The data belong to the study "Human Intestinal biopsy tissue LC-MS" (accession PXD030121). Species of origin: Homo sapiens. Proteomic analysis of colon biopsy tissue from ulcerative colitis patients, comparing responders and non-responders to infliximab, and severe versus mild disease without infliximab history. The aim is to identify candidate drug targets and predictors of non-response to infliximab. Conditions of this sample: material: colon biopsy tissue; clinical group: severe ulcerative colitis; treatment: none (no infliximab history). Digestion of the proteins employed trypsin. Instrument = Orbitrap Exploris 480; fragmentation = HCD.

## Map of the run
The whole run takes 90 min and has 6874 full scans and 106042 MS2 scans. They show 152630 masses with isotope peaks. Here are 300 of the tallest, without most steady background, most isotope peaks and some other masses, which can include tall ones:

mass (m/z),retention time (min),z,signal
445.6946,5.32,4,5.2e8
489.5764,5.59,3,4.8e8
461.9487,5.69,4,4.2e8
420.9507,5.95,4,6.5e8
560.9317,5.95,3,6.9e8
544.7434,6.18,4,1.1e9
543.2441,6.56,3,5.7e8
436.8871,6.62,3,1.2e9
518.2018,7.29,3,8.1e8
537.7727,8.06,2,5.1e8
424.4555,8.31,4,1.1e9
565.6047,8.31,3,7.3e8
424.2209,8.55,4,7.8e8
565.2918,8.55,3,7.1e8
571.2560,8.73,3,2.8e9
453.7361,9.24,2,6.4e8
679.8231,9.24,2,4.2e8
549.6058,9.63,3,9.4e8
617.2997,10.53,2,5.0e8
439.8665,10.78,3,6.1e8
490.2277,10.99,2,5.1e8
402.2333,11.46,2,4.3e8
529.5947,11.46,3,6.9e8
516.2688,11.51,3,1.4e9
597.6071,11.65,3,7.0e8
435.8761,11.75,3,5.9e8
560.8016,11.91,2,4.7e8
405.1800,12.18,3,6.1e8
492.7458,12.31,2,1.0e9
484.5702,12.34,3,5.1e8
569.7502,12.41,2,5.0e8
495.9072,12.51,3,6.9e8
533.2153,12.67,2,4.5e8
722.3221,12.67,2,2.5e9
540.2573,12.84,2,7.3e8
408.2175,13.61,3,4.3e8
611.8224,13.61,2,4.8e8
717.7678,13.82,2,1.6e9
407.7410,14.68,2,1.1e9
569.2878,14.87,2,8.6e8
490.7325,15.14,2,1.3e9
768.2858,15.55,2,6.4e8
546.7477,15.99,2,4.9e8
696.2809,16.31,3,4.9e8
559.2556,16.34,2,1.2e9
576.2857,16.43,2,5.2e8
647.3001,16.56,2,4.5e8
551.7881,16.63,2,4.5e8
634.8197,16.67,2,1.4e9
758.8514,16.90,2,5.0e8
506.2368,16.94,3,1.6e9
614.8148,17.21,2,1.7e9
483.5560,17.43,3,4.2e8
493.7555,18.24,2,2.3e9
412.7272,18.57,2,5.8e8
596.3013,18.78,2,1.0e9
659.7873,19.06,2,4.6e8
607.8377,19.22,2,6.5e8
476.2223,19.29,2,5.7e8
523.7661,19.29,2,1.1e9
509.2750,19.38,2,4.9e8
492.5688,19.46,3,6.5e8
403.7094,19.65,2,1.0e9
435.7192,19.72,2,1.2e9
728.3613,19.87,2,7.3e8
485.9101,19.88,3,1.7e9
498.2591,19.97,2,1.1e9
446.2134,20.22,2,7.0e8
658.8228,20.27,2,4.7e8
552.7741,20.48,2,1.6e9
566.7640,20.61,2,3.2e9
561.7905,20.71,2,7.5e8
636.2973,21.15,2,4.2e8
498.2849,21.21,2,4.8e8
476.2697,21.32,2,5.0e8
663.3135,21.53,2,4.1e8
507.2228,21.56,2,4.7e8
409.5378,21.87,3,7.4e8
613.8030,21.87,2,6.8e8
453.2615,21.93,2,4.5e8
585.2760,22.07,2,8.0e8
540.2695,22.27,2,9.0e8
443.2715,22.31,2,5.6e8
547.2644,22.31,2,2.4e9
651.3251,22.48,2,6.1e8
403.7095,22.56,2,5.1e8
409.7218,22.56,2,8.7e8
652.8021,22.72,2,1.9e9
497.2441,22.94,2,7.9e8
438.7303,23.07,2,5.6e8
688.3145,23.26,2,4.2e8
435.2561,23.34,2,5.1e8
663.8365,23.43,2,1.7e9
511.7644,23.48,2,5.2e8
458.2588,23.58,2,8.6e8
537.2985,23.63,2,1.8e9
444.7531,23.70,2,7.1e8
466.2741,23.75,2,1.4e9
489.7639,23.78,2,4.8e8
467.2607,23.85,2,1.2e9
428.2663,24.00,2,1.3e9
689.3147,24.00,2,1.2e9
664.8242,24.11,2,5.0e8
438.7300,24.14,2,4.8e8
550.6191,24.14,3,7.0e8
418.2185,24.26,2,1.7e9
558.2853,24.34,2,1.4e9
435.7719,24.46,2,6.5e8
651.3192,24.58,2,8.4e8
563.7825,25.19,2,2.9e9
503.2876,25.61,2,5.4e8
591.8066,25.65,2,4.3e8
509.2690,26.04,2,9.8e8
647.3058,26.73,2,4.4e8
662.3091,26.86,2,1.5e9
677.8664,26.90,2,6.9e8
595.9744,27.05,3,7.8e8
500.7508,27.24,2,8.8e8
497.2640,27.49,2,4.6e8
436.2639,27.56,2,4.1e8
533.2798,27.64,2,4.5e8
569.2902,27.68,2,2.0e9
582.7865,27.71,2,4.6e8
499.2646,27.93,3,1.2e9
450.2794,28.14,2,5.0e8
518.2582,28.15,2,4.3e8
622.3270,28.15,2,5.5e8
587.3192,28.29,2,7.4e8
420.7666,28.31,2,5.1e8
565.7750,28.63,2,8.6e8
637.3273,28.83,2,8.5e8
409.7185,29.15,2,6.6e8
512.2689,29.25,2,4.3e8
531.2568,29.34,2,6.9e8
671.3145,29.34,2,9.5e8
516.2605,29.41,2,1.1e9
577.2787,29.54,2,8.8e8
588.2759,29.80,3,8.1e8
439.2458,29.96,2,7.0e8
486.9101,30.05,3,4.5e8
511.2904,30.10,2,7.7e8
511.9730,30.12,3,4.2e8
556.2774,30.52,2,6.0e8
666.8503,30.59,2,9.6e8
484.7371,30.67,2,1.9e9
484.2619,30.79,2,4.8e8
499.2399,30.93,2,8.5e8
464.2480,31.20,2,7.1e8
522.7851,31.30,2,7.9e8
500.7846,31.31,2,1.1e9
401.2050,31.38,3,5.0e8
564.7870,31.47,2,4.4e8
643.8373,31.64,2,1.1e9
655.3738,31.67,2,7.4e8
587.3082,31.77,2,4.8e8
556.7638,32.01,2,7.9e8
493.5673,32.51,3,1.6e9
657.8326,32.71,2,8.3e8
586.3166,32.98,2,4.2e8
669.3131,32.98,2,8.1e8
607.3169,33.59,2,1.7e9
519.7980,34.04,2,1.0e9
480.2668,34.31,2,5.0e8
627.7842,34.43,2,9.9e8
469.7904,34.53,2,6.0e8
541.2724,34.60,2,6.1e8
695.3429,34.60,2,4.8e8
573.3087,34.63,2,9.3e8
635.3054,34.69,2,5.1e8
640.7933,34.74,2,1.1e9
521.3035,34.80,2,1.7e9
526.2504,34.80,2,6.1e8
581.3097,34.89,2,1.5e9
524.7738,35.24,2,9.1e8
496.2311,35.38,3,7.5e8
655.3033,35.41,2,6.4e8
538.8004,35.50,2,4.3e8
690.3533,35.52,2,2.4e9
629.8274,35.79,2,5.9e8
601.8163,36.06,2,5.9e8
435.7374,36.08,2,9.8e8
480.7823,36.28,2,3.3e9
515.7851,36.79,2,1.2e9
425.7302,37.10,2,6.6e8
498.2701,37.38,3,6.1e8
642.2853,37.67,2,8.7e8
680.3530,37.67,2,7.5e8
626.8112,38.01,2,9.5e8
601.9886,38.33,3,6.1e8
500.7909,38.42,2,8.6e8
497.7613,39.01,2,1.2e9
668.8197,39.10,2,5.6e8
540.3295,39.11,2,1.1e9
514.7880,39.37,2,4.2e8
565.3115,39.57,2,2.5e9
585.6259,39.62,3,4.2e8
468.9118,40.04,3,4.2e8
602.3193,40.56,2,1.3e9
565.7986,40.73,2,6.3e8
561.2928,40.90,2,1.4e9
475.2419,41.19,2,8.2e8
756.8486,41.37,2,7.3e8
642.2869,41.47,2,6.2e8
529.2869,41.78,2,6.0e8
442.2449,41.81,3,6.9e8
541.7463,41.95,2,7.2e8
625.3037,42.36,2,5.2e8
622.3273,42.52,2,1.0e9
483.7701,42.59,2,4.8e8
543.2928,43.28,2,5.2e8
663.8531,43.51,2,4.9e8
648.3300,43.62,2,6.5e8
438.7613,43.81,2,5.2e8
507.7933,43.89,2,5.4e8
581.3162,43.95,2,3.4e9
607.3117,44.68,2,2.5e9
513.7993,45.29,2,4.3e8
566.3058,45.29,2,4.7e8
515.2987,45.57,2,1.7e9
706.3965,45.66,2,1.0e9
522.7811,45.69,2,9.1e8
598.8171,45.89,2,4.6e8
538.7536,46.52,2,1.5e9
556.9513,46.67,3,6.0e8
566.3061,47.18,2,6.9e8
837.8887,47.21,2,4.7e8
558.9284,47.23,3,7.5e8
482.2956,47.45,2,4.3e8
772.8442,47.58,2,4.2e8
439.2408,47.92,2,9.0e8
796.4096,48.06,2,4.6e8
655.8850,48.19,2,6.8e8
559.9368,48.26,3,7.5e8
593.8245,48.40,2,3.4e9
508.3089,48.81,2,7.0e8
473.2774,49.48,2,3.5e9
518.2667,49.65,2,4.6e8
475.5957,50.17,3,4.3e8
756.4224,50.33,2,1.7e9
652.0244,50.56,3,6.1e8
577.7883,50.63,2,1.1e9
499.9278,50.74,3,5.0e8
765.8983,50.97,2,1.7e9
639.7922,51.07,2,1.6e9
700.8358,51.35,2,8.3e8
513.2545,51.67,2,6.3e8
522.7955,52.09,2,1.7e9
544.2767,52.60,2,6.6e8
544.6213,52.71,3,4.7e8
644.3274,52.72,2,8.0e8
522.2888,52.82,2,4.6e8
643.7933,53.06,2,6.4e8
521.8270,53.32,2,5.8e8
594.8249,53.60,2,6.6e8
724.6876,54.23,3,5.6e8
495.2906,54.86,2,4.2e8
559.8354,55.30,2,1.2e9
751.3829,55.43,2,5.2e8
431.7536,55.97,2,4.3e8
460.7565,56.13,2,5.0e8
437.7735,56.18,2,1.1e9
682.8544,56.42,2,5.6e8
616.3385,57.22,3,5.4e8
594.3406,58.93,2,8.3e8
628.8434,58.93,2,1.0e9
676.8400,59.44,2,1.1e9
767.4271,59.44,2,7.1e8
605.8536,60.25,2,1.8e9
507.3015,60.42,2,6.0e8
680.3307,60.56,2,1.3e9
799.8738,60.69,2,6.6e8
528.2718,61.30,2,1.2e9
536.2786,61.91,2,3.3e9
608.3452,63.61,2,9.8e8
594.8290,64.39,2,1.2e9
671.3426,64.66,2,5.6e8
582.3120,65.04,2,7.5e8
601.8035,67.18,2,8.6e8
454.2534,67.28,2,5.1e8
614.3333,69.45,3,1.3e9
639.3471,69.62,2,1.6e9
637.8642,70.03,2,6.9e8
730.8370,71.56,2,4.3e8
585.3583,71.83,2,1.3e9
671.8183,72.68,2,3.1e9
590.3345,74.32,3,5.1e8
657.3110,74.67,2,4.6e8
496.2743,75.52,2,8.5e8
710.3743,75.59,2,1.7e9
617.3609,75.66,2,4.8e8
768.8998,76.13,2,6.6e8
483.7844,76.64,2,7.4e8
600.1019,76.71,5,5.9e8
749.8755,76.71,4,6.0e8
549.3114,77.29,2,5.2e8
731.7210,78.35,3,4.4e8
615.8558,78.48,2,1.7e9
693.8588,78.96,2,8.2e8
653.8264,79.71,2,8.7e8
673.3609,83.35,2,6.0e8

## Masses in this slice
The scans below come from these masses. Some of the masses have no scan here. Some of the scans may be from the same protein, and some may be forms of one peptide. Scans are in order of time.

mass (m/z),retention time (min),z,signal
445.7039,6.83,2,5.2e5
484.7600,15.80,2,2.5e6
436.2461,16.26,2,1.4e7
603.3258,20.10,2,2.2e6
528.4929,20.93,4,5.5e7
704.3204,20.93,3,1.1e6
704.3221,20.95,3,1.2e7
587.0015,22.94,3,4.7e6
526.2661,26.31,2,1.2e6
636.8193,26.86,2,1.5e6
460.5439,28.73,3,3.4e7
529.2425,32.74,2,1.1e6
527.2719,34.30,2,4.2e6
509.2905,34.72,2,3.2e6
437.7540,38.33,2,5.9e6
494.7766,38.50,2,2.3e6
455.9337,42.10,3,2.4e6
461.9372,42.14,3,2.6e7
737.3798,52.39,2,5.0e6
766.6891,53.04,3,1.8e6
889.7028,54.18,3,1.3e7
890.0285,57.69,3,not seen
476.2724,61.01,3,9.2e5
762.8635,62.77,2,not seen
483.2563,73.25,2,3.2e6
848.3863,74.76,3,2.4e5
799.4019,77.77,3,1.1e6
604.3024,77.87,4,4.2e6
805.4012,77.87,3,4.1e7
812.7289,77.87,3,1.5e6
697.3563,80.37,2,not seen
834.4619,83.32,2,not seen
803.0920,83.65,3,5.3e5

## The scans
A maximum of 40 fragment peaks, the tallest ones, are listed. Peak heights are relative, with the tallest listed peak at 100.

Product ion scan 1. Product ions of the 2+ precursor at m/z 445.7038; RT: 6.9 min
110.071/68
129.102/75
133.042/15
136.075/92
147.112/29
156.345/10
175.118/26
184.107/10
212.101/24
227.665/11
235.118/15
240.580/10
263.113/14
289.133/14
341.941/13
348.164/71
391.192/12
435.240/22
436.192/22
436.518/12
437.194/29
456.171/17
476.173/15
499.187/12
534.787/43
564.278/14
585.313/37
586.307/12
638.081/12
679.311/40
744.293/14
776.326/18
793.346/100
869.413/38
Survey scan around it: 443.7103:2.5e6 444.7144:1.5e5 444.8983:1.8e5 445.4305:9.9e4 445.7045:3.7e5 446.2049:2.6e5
Leading candidate: PNDEC[+57.0215]KK
Conf.: 98%
Protein: Kallikrein-1 (KLK1, P06870)
Fragment ions:
129.102 → y1-H2O
133.042 → imm C(cam)
147.112 → y1
184.107 → a2
212.101 → b2
435.240 → y3
437.194 → prec-NH3++
456.171 → b4
564.278 → y4
679.311 → y5
744.293 → b6
776.326 → y6-NH3
793.346 → y6

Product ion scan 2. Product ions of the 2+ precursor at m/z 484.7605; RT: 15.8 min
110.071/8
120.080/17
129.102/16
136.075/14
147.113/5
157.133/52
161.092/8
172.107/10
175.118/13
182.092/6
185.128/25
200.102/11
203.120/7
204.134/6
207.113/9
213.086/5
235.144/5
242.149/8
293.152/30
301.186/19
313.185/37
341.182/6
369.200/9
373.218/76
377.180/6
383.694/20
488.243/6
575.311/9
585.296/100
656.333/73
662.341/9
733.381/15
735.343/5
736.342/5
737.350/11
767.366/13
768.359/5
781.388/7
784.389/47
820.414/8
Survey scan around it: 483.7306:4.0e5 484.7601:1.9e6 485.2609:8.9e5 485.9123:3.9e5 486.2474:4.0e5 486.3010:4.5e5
Leading candidate: ALQAPDPTR
Conf.: 99%
Protein: Iron-sulfur cluster co-chaperone protein HscB (HSCB, Q8IWL3)
Fragment ions:
157.133 → a2
172.107 → int. QA-CO
175.118 → y1
185.128 → b2
200.102 → int. QA
213.086 → int. PD
242.149 → int. LQ
293.152 → y5++
313.185 → b3
373.218 → y3
383.694 → y7-H2O++
488.243 → y4
585.296 → y5
656.333 → y6
767.366 → y7-NH3
784.389 → y7

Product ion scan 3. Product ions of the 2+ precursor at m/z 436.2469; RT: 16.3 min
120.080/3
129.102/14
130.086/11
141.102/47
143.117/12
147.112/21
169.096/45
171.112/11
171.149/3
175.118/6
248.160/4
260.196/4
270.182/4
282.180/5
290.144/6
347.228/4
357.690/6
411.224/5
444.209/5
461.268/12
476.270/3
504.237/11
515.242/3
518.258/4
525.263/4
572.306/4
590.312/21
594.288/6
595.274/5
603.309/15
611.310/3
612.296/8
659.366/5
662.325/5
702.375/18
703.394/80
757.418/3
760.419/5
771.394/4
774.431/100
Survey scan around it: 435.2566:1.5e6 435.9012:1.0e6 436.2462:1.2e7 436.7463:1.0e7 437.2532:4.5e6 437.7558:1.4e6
Leading candidate: PALENSLK
Conf.: 99%
Protein: Aldo-keto reductase family 1 member C3 (AKR1C3, P42330)
Fragment ions:
129.102 → y1-H2O
130.086 → y1-NH3
141.102 → a2
147.112 → y1
169.096 → b2
260.196 → y2
282.180 → b3
347.228 → y3
411.224 → b4
444.209 → int. LENS
461.268 → y4
525.263 → b5
572.306 → y5-H2O
590.312 → y5
594.288 → b6-H2O
595.274 → b6-NH3
612.296 → b6
703.394 → y6
774.431 → y7

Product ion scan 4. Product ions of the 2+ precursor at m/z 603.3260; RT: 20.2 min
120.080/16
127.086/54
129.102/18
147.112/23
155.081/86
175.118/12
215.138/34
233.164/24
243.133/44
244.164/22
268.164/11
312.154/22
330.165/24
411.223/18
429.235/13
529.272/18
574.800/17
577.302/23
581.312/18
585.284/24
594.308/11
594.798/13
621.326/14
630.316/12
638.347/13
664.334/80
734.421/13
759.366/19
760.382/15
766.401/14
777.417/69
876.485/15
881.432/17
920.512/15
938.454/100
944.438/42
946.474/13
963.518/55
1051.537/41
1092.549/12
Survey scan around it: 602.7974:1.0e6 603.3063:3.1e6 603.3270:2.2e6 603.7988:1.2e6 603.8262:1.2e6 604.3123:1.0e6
Leading candidate: IESVLSSSGK[+43.0058]R
Conf.: 90%
Protein: Ganglioside GM2 activator (GM2A, P17900)
Fragment ions:
175.118 → y1
215.138 → a2
243.133 → b2
312.154 → b3-H2O
330.165 → b3
411.223 → b4-H2O
429.235 → b4
577.302 → y5
664.334 → y6
777.417 → y7
876.485 → y8
963.518 → y9
1092.549 → y10

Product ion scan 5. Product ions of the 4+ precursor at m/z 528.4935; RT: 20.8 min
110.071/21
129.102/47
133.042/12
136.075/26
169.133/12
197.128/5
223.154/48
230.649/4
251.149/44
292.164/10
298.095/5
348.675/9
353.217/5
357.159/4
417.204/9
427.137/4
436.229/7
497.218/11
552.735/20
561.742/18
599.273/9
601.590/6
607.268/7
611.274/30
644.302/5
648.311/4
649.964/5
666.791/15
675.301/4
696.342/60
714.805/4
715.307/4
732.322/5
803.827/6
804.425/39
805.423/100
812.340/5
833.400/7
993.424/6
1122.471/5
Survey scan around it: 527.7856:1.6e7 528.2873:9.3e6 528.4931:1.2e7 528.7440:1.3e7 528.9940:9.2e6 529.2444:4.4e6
Leading candidate: YKPVC[+57.0215]NQVEC[+57.0215]HPYFNR
Conf.: 99%
Protein: Aldo-keto reductase family 1 member C3 (AKR1C3, P42330)
Fragment ions:
110.071 → imm H
133.042 → imm C(cam)
136.075 → imm Y
169.133 → int. PV-CO
197.128 → int. PV
292.164 → b2
298.095 → int. C[+57.0215]H
348.675 → y5++
357.159 → int. PVC[+57.0215]
417.204 → y6++
427.137 → int. EC[+57.0215]H
436.229 → y3
497.218 → y7++
552.735 → y8-H2O++
561.742 → y8++
607.268 → y14+++
611.274 → y9++
648.311 → b5
649.964 → y15+++
666.791 → y10-NH3++
675.301 → y10++
696.342 → y5
732.322 → y11++
803.827 → y12-NH3++
812.340 → y12++
833.400 → y6
993.424 → y7
1122.471 → y8

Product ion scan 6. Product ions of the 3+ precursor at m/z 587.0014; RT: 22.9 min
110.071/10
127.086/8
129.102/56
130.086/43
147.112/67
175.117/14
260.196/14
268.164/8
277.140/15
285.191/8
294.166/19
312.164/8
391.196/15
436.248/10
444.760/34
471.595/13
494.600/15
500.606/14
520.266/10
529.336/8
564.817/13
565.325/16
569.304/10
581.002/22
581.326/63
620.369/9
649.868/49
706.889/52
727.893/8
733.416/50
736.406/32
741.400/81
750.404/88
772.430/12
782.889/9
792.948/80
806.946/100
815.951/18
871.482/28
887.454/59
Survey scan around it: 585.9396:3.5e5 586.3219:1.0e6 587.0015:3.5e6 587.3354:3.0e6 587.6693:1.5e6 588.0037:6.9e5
Leading candidate: HRPELVRPALENSLK
Conf.: 99%
Protein: Aldo-keto reductase family 1 member C3 (AKR1C3, P42330)
Fragment ions:
110.071 → imm H
129.102 → y1-H2O
130.086 → y1-NH3
147.112 → y1
260.196 → y2
277.140 → b2-NH3
294.166 → b2
436.248 → y8++
444.760 → b7++
520.266 → b4
581.002 → prec-H2O+++
581.326 → prec-NH3+++
620.369 → y11++
649.868 → b11++
706.889 → b12++
733.416 → y13++
741.400 → b13-H2O++
750.404 → b13++
806.946 → b14++
871.482 → y8

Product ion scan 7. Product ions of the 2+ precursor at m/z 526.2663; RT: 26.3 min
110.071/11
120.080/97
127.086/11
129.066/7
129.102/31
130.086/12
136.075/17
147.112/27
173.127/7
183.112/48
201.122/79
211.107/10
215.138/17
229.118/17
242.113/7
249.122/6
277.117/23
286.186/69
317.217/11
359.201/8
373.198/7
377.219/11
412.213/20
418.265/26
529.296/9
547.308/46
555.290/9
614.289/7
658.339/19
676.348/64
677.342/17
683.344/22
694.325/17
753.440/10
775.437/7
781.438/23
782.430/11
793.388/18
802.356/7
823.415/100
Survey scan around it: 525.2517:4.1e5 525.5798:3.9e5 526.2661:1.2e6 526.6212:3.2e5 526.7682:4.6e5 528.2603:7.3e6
Leading candidate: EVFEETGIK
Conf.: 99%
Protein: Nucleoside diphosphate-linked moiety X motif 6 (NUDT6, P53370)
Fragment ions:
120.080 → imm F
129.102 → y1-H2O
130.086 → y1-NH3
147.112 → y1
201.122 → a2
211.107 → b2-H2O
229.118 → b2
249.122 → int. FE-CO
277.117 → int. FE
317.217 → y3
412.213 → y7++
418.265 → y4
529.296 → y5-H2O
547.308 → y5
658.339 → y6-H2O
676.348 → y6
823.415 → y7

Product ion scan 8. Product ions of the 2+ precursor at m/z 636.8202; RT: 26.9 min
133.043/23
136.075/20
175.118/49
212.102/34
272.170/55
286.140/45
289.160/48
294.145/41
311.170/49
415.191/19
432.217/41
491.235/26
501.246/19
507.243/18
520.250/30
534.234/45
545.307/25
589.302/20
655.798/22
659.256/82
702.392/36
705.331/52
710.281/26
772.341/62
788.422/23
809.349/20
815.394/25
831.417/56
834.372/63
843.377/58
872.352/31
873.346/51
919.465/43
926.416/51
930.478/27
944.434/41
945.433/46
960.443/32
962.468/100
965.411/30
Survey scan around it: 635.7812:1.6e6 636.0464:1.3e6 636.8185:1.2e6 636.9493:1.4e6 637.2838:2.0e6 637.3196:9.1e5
Leading candidate: NPVMELNEK[+43.0058]R
Conf.: 85%
Protein: Interleukin enhancer-binding factor 3 (ILF3, Q12906) (or a close relative)
Fragment ions:
175.118 → y1
212.102 → b2
294.145 → b3-NH3
311.170 → b3
415.191 → int. NEK[+43.0058]
589.302 → y4
702.392 → y5
945.433 → y7-NH3
962.468 → y7

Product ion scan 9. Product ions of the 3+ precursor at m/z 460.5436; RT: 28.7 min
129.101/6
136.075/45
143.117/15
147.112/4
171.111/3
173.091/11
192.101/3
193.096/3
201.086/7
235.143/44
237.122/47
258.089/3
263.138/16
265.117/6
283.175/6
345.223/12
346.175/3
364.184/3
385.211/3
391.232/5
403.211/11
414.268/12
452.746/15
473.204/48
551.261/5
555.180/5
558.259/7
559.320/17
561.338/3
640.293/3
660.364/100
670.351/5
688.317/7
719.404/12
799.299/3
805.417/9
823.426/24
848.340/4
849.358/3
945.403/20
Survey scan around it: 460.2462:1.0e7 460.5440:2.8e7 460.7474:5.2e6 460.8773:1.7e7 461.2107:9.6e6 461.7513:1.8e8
Leading candidate: TYGLPC[+57.0215]HC[+57.0215]PFK
Conf.: 99%
Protein: Ganglioside GM2 activator (GM2A, P17900)
Fragment ions:
129.101 → y1-H2O
136.075 → imm Y
147.112 → y1
237.122 → a2
265.117 → b2
391.232 → y3
473.204 → y7++
551.261 → y4
555.180 → int. PC[+57.0215]HC[+57.0215]
558.259 → y9++
688.317 → y5
799.299 → int. PC[+57.0215]HC[+57.0215]PF
945.403 → y7

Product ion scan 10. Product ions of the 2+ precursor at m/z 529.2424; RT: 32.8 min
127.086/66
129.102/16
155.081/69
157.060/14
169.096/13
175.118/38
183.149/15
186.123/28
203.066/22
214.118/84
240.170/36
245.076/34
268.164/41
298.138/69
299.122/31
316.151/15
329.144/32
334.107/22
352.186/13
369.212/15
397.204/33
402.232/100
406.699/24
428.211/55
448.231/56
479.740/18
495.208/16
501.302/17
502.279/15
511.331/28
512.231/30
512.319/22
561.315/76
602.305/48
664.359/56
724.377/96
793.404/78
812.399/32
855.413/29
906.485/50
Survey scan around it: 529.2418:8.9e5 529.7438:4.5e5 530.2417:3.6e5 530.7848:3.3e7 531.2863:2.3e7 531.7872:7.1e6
Leading candidate: SDMYIIC[+57.0215]R
Conf.: 99%
Protein: Nucleoside diphosphate-linked moiety X motif 6 (NUDT6, P53370)
Fragment ions:
175.118 → y1
203.066 → b2
334.107 → b3
428.211 → y6++
448.231 → y3
561.315 → y4
724.377 → y5
855.413 → y6

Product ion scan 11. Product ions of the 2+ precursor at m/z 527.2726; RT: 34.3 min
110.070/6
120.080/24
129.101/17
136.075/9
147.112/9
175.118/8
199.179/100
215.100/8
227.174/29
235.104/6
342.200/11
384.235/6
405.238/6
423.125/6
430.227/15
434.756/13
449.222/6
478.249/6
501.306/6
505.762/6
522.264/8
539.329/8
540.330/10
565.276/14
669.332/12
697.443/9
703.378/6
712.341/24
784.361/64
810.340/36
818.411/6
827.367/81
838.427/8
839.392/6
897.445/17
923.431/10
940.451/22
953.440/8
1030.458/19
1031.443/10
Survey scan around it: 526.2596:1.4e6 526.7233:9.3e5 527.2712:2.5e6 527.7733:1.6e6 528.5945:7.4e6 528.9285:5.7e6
Leading candidate: LLDFC[+57.0215]K[+43.0058]SK
Conf.: 90%
Protein: Aldo-keto reductase family 1 member C3 (AKR1C3, P42330) (or a close relative)
Fragment ions:
120.080 → imm F
129.101 → y1-H2O
147.112 → y1
199.179 → a2
227.174 → b2
342.200 → b3
565.276 → y4
712.341 → y5
810.340 → y6-NH3
827.367 → y6
923.431 → y7-NH3
940.451 → y7

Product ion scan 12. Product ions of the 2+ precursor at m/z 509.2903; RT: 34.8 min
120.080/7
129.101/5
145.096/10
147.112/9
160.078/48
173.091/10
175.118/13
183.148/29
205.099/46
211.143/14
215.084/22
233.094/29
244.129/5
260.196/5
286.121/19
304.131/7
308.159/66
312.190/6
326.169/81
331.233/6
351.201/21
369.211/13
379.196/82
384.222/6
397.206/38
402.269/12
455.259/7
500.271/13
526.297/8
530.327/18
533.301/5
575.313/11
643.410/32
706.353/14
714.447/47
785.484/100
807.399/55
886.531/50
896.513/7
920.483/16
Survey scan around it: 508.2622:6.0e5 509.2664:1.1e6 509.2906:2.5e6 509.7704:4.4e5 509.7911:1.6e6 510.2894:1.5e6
Leading candidate: MTAALQAALK
Conf.: 99%
Protein: Actin-related protein 2/3 complex subunit 5 (ARPC5, O15511)
Fragment ions:
129.101 → y1-H2O
145.096 → int. TA-CO
147.112 → y1
173.091 → int. TA
205.099 → a2
215.084 → b2-H2O
233.094 → b2
244.129 → int. TAA
260.196 → y2
286.121 → b3-H2O
304.131 → b3
331.233 → y3
384.222 → int. AALQ
402.269 → y4
530.327 → y5
643.410 → y6
714.447 → y7
785.484 → y8
886.531 → y9

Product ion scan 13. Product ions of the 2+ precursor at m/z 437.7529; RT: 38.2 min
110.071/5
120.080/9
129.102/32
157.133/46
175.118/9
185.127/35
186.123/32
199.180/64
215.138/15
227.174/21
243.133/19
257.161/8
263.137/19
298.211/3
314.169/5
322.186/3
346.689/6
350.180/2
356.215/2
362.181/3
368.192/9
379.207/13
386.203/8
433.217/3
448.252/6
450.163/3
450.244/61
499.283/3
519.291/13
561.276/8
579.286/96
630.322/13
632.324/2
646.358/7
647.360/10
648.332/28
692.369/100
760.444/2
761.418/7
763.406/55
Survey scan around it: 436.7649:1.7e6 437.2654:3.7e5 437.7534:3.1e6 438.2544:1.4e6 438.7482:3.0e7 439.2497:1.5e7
Leading candidate: LLEAGKPF
Conf.: 99%
Protein: Short/branched chain specific acyl-CoA dehydrogenase, mitochondrial (ACADSB, P45954)
Fragment ions:
120.080 → imm F
199.180 → a2
227.174 → b2
257.161 → int. AGK
263.137 → y2
314.169 → int. LEA
356.215 → b3
386.203 → int. EAGK
448.252 → y4
519.291 → y5
630.322 → y6-H2O
648.332 → y6
761.418 → y7

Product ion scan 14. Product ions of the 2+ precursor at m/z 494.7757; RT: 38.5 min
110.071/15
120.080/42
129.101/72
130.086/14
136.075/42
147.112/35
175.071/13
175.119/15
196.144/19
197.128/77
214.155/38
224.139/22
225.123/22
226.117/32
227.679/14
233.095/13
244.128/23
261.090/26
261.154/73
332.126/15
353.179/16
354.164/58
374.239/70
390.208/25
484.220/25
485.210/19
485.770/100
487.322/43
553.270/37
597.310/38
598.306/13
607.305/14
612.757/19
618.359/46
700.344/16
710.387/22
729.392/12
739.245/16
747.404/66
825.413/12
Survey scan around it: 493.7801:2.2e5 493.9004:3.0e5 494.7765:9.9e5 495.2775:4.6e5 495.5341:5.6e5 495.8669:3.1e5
Leading candidate: QLEMILNK
Conf.: 99%
Protein: Aldo-keto reductase family 1 member C3 (AKR1C3, P42330) (or a close relative)
Fragment ions:
129.101 → y1-H2O
130.086 → y1-NH3
147.112 → y1
214.155 → a2
224.139 → b2-H2O
225.123 → b2-NH3
233.095 → int. EM-CO
244.128 → y2-NH3
261.090 → int. EM
261.154 → y2
353.179 → b3-H2O
354.164 → b3-NH3
374.239 → y3
484.220 → b4-H2O
485.210 → b4-NH3
485.770 → prec-H2O++
487.322 → y4
597.310 → b5-H2O
618.359 → y5
710.387 → b6-H2O
729.392 → y6-H2O
747.404 → y6
825.413 → b7-NH3

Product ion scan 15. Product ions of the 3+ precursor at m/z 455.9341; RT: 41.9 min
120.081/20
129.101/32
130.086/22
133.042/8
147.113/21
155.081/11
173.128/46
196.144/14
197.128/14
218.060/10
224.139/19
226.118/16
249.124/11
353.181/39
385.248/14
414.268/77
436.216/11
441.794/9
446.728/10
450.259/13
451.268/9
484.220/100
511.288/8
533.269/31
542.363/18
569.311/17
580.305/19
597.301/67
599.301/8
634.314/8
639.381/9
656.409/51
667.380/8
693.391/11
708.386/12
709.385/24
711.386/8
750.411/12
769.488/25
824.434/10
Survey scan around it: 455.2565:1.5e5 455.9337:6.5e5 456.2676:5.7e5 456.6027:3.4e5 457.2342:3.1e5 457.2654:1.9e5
Leading candidate: QLE[-18.0106]MILNKPGLK
Conf.: 85%
Protein: Aldo-keto reductase family 1 member C3 (AKR1C3, P42330) (or a close relative)
Fragment ions:
129.101 → y1-H2O
130.086 → y1-NH3
147.113 → y1
155.081 → int. PG
224.139 → b2-H2O
353.181 → b3
385.248 → y7++
414.268 → y4
441.794 → y8++
450.259 → prec-NH3+++
484.220 → b4
542.363 → y5
569.311 → a5
597.301 → b5
639.381 → y6-NH3
656.409 → y6
769.488 → y7
824.434 → b7

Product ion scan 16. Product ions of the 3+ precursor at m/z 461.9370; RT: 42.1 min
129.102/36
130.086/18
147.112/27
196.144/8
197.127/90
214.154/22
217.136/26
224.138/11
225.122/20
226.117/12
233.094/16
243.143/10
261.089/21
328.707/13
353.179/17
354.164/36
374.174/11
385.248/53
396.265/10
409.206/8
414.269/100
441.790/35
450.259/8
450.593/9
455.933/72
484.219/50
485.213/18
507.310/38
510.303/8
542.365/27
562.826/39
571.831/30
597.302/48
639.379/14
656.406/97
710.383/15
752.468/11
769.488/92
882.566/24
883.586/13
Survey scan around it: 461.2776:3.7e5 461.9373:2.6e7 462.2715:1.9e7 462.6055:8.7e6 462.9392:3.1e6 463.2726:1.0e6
Relative to scan 15, the neutral mass is about 18.01 Da heavier. Shared peaks include that scan's y1, y4, y5, y6, y7, y7++ and y8++.
Leading candidate: QLEMILNKPGLK
Conf.: 99%
Protein: Aldo-keto reductase family 1 member C3 (AKR1C3, P42330) (or a close relative)
Fragment ions:
129.102 → y1-H2O
130.086 → y1-NH3
147.112 → y1
214.154 → a2
224.138 → b2-H2O
225.122 → b2-NH3
233.094 → int. EM-CO
243.143 → int. NK
261.089 → int. EM
328.707 → y6++
353.179 → b3-H2O
354.164 → b3-NH3
374.174 → int. LEM
385.248 → y7++
414.269 → y4
441.790 → y8++
455.933 → prec-H2O+++
484.219 → b4-H2O
507.310 → y9++
542.365 → y5
562.826 → y10-H2O++
571.831 → y10++
597.302 → b5-H2O
639.379 → y6-NH3
656.406 → y6
710.383 → b6-H2O
752.468 → y7-NH3
769.488 → y7
882.566 → y8

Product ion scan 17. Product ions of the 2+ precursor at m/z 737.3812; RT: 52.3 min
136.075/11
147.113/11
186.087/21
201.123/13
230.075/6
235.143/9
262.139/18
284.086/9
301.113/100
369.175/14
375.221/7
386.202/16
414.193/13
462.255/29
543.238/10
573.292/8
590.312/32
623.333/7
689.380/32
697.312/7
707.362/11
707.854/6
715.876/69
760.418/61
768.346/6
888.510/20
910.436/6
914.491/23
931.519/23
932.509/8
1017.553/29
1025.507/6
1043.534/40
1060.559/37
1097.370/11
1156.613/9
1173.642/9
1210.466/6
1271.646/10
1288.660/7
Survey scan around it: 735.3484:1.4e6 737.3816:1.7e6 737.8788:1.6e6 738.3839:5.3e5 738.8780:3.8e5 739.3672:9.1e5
Leading candidate: ANDIEK[+43.0058]AVQSLDK
Conf.: 90%
Protein: Actin-related protein 2/3 complex subunit 5 (ARPC5, O15511)
Fragment ions:
147.113 → y1
186.087 → b2
201.123 → int. SL
230.075 → int. ND
262.139 → y2
284.086 → b3-NH3
301.113 → b3
375.221 → y3
386.202 → a4
414.193 → b4
462.255 → y4
543.238 → b5
573.292 → y5-NH3
590.312 → y5
689.380 → y6
697.312 → b6-NH3
760.418 → y7
768.346 → b7-NH3
914.491 → y8-NH3
931.519 → y8
1043.534 → y9-NH3
1060.559 → y9
1156.613 → y10-NH3
1173.642 → y10
1271.646 → y11-NH3
1288.660 → y11

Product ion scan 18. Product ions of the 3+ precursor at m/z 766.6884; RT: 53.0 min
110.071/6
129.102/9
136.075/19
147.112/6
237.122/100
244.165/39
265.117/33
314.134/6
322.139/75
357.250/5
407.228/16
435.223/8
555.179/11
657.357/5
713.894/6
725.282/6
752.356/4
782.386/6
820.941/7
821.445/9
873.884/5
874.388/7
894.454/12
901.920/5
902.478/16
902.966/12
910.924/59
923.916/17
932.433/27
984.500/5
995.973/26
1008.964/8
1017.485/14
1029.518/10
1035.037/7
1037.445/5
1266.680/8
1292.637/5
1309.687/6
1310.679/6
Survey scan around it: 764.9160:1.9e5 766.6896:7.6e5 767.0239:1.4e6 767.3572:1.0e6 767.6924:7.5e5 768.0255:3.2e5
Leading candidate: unknown

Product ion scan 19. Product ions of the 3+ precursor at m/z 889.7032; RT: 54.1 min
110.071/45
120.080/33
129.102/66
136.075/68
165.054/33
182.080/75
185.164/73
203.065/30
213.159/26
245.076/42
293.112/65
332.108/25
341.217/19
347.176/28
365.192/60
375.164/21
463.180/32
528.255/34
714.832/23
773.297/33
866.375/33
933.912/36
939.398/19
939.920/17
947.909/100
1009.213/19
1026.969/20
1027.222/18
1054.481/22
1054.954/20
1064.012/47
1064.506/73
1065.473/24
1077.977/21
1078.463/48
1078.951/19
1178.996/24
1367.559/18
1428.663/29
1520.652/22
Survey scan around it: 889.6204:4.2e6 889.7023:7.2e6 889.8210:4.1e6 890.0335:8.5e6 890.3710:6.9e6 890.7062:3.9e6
Leading candidate: NLHYFNSDSFASHPNYPYSDEY
Conf.: 90%
Protein: Aldo-keto reductase family 1 member C3 (AKR1C3, P42330)
Fragment ions:
110.071 → imm H
120.080 → imm F
136.075 → imm Y
182.080 → y1
203.065 → int. SD
245.076 → int. DE
293.112 → y2-H2O
332.108 → int. SDE
365.192 → b3
375.164 → int. PNY
463.180 → int. PYSD
528.255 → b4
773.297 → y6
866.375 → b15++
939.398 → b16-NH3++
947.909 → b16++
1078.463 → b9
1178.996 → b20++
1520.652 → b13

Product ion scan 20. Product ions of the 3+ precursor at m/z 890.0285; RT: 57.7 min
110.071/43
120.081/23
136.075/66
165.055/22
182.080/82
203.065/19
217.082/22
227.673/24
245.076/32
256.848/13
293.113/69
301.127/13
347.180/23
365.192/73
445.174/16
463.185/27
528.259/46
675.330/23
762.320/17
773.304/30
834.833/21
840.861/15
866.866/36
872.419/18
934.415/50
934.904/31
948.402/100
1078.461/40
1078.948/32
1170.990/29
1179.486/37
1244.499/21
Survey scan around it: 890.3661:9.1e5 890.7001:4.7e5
Compared with scan 19, the neutral mass is about 0.98 Da heavier. Recurring here: scan 19's b3, b4, b9, y1 and y6. Moved by the same mass, divided by the ion's charge: that scan's b15++ to 866.866, b16++ to 948.402, b20++ to 1179.486.
Leading candidate: NLHYFNSDSFASHPN[+0.9840]YPYSDEY
Conf.: 50%
Close rivals: NLHYFN[+0.9840]SDSFASHPNYPYSDEY - 30%
Protein: Aldo-keto reductase family 1 member C3 (AKR1C3, P42330), if the peptide is right
Fragment ions for the leading candidate:
110.071 → imm H
120.081 → imm F
136.075 → imm Y
182.080 → y1
203.065 → int. SD
217.082 → int. DE-CO
245.076 → int. DE
293.113 → y2-H2O
301.127 → int. HY
347.180 → b3-H2O
365.192 → b3
463.185 → int. PYSD
528.259 → b4
675.330 → b5
773.304 → y6
866.866 → b15++
948.402 → b16++
1078.461 → b9
1170.990 → b20-NH3++
1179.486 → b20++

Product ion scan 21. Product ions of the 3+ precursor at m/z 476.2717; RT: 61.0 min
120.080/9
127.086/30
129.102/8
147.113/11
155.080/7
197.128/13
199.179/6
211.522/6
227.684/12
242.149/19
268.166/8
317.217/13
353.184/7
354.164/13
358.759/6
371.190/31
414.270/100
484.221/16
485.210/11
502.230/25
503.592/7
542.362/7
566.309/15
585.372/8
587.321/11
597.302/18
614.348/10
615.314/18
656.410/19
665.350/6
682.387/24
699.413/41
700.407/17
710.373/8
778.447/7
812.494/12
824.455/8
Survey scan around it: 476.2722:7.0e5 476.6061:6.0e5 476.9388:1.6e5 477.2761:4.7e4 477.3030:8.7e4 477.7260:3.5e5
Against scan 16, this peptide measures about 43.00 Da heavier. Shared peaks include scan 16's y1 and y4. Shifted by that mass: that scan's y5 to 585.372, y6 to 699.413, y7 to 812.494.
Leading candidate: QLEMILNK[+43.0058]PGLK
Conf.: 90%
Protein: Aldo-keto reductase family 1 member C3 (AKR1C3, P42330) (or a close relative)
Fragment ions:
127.086 → int. PG-CO
129.102 → y1-H2O
147.113 → y1
155.080 → int. PG
242.149 → b2
268.166 → int. PGL
317.217 → y3
353.184 → b3-H2O
354.164 → b3-NH3
371.190 → b3
414.270 → y4
484.221 → b4-H2O
485.210 → b4-NH3
502.230 → b4
585.372 → y5
587.321 → a5
597.302 → b5-H2O
615.314 → b5
682.387 → y6-NH3
699.413 → y6
812.494 → y7

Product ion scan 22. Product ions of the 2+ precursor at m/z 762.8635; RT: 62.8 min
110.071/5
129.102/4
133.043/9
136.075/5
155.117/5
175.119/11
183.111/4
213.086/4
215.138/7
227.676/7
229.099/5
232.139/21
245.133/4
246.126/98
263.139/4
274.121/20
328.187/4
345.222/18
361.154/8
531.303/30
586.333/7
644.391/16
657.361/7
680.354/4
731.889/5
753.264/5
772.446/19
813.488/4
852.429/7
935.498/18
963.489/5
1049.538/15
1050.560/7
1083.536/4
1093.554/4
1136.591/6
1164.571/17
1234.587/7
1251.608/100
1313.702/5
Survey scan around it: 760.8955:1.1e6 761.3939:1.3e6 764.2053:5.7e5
Leading candidate: C[+57.0215]ISDNYQLWLGR
Conf.: 99%
Protein: Kallikrein-1 (KLK1, P06870)
Fragment ions:
133.043 → a1
136.075 → imm Y
175.119 → y1
232.139 → y2
246.126 → a2
274.121 → b2
345.222 → y3
361.154 → b3
531.303 → y4
644.391 → y5
772.446 → y6
935.498 → y7
1049.538 → y8
1164.571 → y9
1234.587 → y10-NH3
1251.608 → y10

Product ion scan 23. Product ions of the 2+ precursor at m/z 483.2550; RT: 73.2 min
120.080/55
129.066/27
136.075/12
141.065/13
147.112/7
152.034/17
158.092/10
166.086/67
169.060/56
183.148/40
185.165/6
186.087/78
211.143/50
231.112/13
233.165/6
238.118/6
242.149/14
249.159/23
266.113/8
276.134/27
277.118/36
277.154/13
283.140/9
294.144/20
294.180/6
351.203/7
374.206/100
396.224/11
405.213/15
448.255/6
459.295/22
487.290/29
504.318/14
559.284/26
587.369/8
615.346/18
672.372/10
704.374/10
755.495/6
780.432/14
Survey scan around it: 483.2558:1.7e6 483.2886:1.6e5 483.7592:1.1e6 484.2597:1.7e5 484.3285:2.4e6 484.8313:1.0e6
Leading candidate: no peptide assigned

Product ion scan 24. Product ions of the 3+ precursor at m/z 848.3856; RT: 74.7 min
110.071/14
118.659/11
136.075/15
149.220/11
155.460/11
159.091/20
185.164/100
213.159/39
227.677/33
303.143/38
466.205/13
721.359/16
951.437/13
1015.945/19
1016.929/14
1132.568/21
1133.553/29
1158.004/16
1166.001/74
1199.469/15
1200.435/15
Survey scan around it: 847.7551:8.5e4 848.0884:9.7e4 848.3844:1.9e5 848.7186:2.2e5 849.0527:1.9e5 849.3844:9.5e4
Leading candidate: IVGGWEC[+57.0215]EQHSQPWQAALYHF
Conf.: 90%
Protein: Kallikrein-1 (KLK1, P06870)
Fragment ions:
110.071 → imm H
136.075 → imm Y
159.091 → imm W
185.164 → a2
213.159 → b2
303.143 → y2
466.205 → y3
721.359 → y6
951.437 → y15++
1015.945 → y16++
1132.568 → y9
1166.001 → y19++

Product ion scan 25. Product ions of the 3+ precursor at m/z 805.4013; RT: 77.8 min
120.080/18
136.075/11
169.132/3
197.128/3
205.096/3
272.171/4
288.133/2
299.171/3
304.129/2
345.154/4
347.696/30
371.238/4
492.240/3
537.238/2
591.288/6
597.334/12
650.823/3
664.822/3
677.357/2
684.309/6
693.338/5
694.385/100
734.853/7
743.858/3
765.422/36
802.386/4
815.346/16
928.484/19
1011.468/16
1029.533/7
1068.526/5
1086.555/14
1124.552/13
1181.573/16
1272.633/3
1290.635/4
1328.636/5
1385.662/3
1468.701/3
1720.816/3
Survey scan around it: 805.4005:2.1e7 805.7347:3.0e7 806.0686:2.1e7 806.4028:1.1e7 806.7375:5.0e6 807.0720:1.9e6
Leading candidate: LNDGHFMPVLGFGTYAPPEVPR
Conf.: 99%
Protein: Aldo-keto reductase family 1 member C3 (AKR1C3, P42330) (or a close relative)
Fragment ions:
120.080 → imm F
136.075 → imm Y
169.132 → int. PV-CO
197.128 → int. PV
205.096 → int. GF
272.171 → y2
299.171 → y5++
347.696 → y6++
371.238 → y3
537.238 → b5
591.288 → b11++
597.334 → y5
664.822 → b12++
677.357 → y6-NH3
684.309 → b6
693.338 → b13++
694.385 → y6
734.853 → b14-H2O++
743.858 → b14++
765.422 → y7
815.346 → b7
928.484 → y8
1011.468 → b9
1029.533 → y9
1086.555 → y10
1124.552 → b10
1181.573 → b11
1272.633 → y12-H2O
1290.635 → y12
1328.636 → b12
1385.662 → b13
1468.701 → b14-H2O
1720.816 → b16

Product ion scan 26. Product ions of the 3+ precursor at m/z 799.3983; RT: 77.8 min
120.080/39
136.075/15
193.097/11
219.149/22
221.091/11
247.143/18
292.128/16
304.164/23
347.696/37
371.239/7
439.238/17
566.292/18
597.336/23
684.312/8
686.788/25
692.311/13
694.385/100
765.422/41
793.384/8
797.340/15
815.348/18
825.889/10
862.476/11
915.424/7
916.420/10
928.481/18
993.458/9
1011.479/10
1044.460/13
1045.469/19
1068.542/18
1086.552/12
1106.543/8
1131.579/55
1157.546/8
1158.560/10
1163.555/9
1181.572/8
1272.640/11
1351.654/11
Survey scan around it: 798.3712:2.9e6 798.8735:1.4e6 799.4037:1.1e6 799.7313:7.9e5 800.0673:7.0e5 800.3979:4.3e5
Against scan 25, this peptide measures about 18.01 Da lighter. The peaks in common include scan 25's b7, b11, y3, y5, y6, y6++, y7 and y8. Shifted by that mass: that scan's y10 to 1068.542, y12 to 1272.640.
Leading candidate: LNDGHFMPVLGFGT[-18.0106]YAPPEVPR
Conf.: 75%
Protein: Aldo-keto reductase family 1 member C3 (AKR1C3, P42330) (or a close relative), if the peptide is right
Fragment ions:
120.080 → imm F
136.075 → imm Y
347.696 → y6++
371.239 → y3
597.336 → y5
684.312 → b6
694.385 → y6
765.422 → y7
797.340 → b7-H2O
815.348 → b7
928.481 → y8
993.458 → b9-H2O
1068.542 → y10
1106.543 → b10-H2O
1163.555 → b11-H2O
1181.572 → b11
1272.640 → y12

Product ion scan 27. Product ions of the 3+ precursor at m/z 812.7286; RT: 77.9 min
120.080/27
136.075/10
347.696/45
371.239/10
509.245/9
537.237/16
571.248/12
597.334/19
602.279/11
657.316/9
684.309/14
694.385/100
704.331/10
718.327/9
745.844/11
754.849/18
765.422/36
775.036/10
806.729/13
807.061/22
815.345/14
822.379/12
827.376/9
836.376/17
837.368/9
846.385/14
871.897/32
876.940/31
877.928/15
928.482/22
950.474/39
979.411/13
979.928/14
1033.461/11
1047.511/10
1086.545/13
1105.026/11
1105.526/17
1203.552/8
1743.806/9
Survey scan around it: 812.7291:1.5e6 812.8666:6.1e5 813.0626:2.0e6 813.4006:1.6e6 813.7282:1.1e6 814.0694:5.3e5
Leading candidate: no peptide assigned

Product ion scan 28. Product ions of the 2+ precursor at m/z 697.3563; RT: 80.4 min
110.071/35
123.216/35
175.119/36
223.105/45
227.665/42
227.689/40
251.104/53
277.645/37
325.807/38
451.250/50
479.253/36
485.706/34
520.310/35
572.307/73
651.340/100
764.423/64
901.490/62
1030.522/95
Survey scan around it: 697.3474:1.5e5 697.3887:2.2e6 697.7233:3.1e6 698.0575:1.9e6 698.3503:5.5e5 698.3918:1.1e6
Leading candidate: SYIEHIFEISR
Conf.: 99%
Protein: Astrocytic phosphoprotein PEA-15 (PEA15, Q15121)
Fragment ions:
110.071 → imm H
175.119 → y1
223.105 → a2
251.104 → b2
451.250 → y7++
572.307 → y9++
651.340 → y5
764.423 → y6
901.490 → y7
1030.522 → y8

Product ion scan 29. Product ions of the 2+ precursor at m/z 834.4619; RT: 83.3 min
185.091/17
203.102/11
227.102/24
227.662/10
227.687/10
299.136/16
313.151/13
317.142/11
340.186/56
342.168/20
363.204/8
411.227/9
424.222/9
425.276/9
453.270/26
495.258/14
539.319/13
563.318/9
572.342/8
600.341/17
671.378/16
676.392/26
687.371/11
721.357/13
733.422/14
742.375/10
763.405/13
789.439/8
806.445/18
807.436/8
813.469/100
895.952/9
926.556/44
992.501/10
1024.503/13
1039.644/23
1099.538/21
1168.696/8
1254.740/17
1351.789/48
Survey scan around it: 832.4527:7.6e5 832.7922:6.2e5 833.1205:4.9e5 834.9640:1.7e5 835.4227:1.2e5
Leading candidate: TTNPSQLLPLELVDK
Conf.: 90%
Protein: U6 snRNA-associated Sm-like protein LSm5 (LSM5, Q9Y4Y9)
Fragment ions:
185.091 → b2-H2O
203.102 → b2
299.136 → b3-H2O
313.151 → int. TNP
317.142 → b3
340.186 → int. PLE
453.270 → int. LPLE
539.319 → int. PSQLL
676.392 → y12++
733.422 → y13++
742.375 → b7
813.469 → y7
926.556 → y8
1039.644 → y9
1254.740 → y11
1351.789 → y12

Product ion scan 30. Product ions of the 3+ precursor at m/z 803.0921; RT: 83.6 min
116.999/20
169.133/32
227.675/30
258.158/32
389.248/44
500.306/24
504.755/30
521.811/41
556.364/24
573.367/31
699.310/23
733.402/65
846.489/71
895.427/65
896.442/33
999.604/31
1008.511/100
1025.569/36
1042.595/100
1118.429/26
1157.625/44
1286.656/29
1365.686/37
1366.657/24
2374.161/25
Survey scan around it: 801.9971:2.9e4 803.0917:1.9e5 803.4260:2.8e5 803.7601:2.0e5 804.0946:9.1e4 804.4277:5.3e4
Leading candidate: WVDPNSPVLLEDPVLC[+57.0215]ALAK[+43.0058]K
Conf.: 85%
Protein: Aldo-keto reductase family 1 member C3 (AKR1C3, P42330) (or a close relative)
Fragment ions:
258.158 → a2
389.248 → y3
521.811 → y9++
573.367 → y5
699.310 → b6
733.402 → y6
846.489 → y7
895.427 → b8
1008.511 → b9
1025.569 → y9-NH3
1042.595 → y9
1157.625 → y10
1286.656 → y11
1365.686 → b12

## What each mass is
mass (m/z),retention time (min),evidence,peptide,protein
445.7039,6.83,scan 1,PNDEC[+57.0215]KK,KLK1
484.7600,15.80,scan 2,ALQAPDPTR,HSCB
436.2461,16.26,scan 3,PALENSLK,AKR1C3
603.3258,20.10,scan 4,IESVLSSSGK[+43.0058]R,GM2A
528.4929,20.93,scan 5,YKPVC[+57.0215]NQVEC[+57.0215]HPYFNR,AKR1C3
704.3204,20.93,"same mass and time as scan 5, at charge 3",YKPVC[+57.0215]NQVEC[+57.0215]HPYFNR,AKR1C3
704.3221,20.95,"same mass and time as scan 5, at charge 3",YKPVC[+57.0215]NQVEC[+57.0215]HPYFNR,AKR1C3
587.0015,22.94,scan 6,HRPELVRPALENSLK,AKR1C3
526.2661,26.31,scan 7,EVFEETGIK,NUDT6
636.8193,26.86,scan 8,NPVMELNEK[+43.0058]R,ILF3 (or a close relative)
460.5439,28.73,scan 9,TYGLPC[+57.0215]HC[+57.0215]PFK,GM2A
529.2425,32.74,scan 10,SDMYIIC[+57.0215]R,NUDT6
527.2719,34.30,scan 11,LLDFC[+57.0215]K[+43.0058]SK,AKR1C3 (or a close relative)
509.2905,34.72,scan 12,MTAALQAALK,ARPC5
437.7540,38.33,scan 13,LLEAGKPF,ACADSB
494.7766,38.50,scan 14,QLEMILNK,AKR1C3 (or a close relative)
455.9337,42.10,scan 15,QLE[-18.0106]MILNKPGLK,AKR1C3 (or a close relative)
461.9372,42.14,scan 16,QLEMILNKPGLK,AKR1C3 (or a close relative)
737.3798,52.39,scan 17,ANDIEK[+43.0058]AVQSLDK,ARPC5
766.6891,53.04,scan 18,unassigned,-
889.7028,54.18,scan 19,NLHYFNSDSFASHPNYPYSDEY,AKR1C3
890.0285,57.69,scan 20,NLHYFNSDSFASHPN[+0.9840]YPYSDEY (uncertain),"AKR1C3, if the peptide is right"
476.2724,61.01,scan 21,QLEMILNK[+43.0058]PGLK,AKR1C3 (or a close relative)
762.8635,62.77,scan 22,C[+57.0215]ISDNYQLWLGR,KLK1
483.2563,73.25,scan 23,unassigned,-
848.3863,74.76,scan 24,IVGGWEC[+57.0215]EQHSQPWQAALYHF,KLK1
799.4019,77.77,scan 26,LNDGHFMPVLGFGT[-18.0106]YAPPEVPR (uncertain),"AKR1C3 (or a close relative), if the peptide is right"
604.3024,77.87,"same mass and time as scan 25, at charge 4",LNDGHFMPVLGFGTYAPPEVPR,AKR1C3 (or a close relative)
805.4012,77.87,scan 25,LNDGHFMPVLGFGTYAPPEVPR,AKR1C3 (or a close relative)
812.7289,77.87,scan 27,unassigned,-
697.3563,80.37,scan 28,SYIEHIFEISR,PEA15
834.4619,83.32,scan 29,TTNPSQLLPLELVDK,LSM5
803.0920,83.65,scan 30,WVDPNSPVLLEDPVLC[+57.0215]ALAK[+43.0058]K,AKR1C3 (or a close relative)

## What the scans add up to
- Scans 1, 22 and 24: 3 peptides of Kallikrein-1 (KLK1, P06870). These scans cover residues 25-45, 66-77 and 181-187 of its 262 residues.
- Scans 3, 5, 6, 11, 14, 15, 16, 19, 21, 25 and 30: 9 peptides of Aldo-keto reductase family 1 member C3 (AKR1C3, P42330). These scans cover residues 10-31, 90-104, 172-199, 202-209, 227-247 and 302-323 of its 323 residues. 5 of the peptides could also come from a close relative. Scans 20 and 26 may belong here too.
- Scans 4 and 9: 2 peptides of Ganglioside GM2 activator (GM2A, P17900). These scans cover residues 131-141 and 170-180 of its 193 residues.
- Scans 7 and 10: 2 peptides of Nucleoside diphosphate-linked moiety X motif 6 (NUDT6, P53370). These scans cover residues 191-199 and 221-228 of its 316 residues.
- Scans 12 and 17: 2 peptides of Actin-related protein 2/3 complex subunit 5 (ARPC5, O15511). These scans cover residues 51-60 and 88-100 of its 151 residues.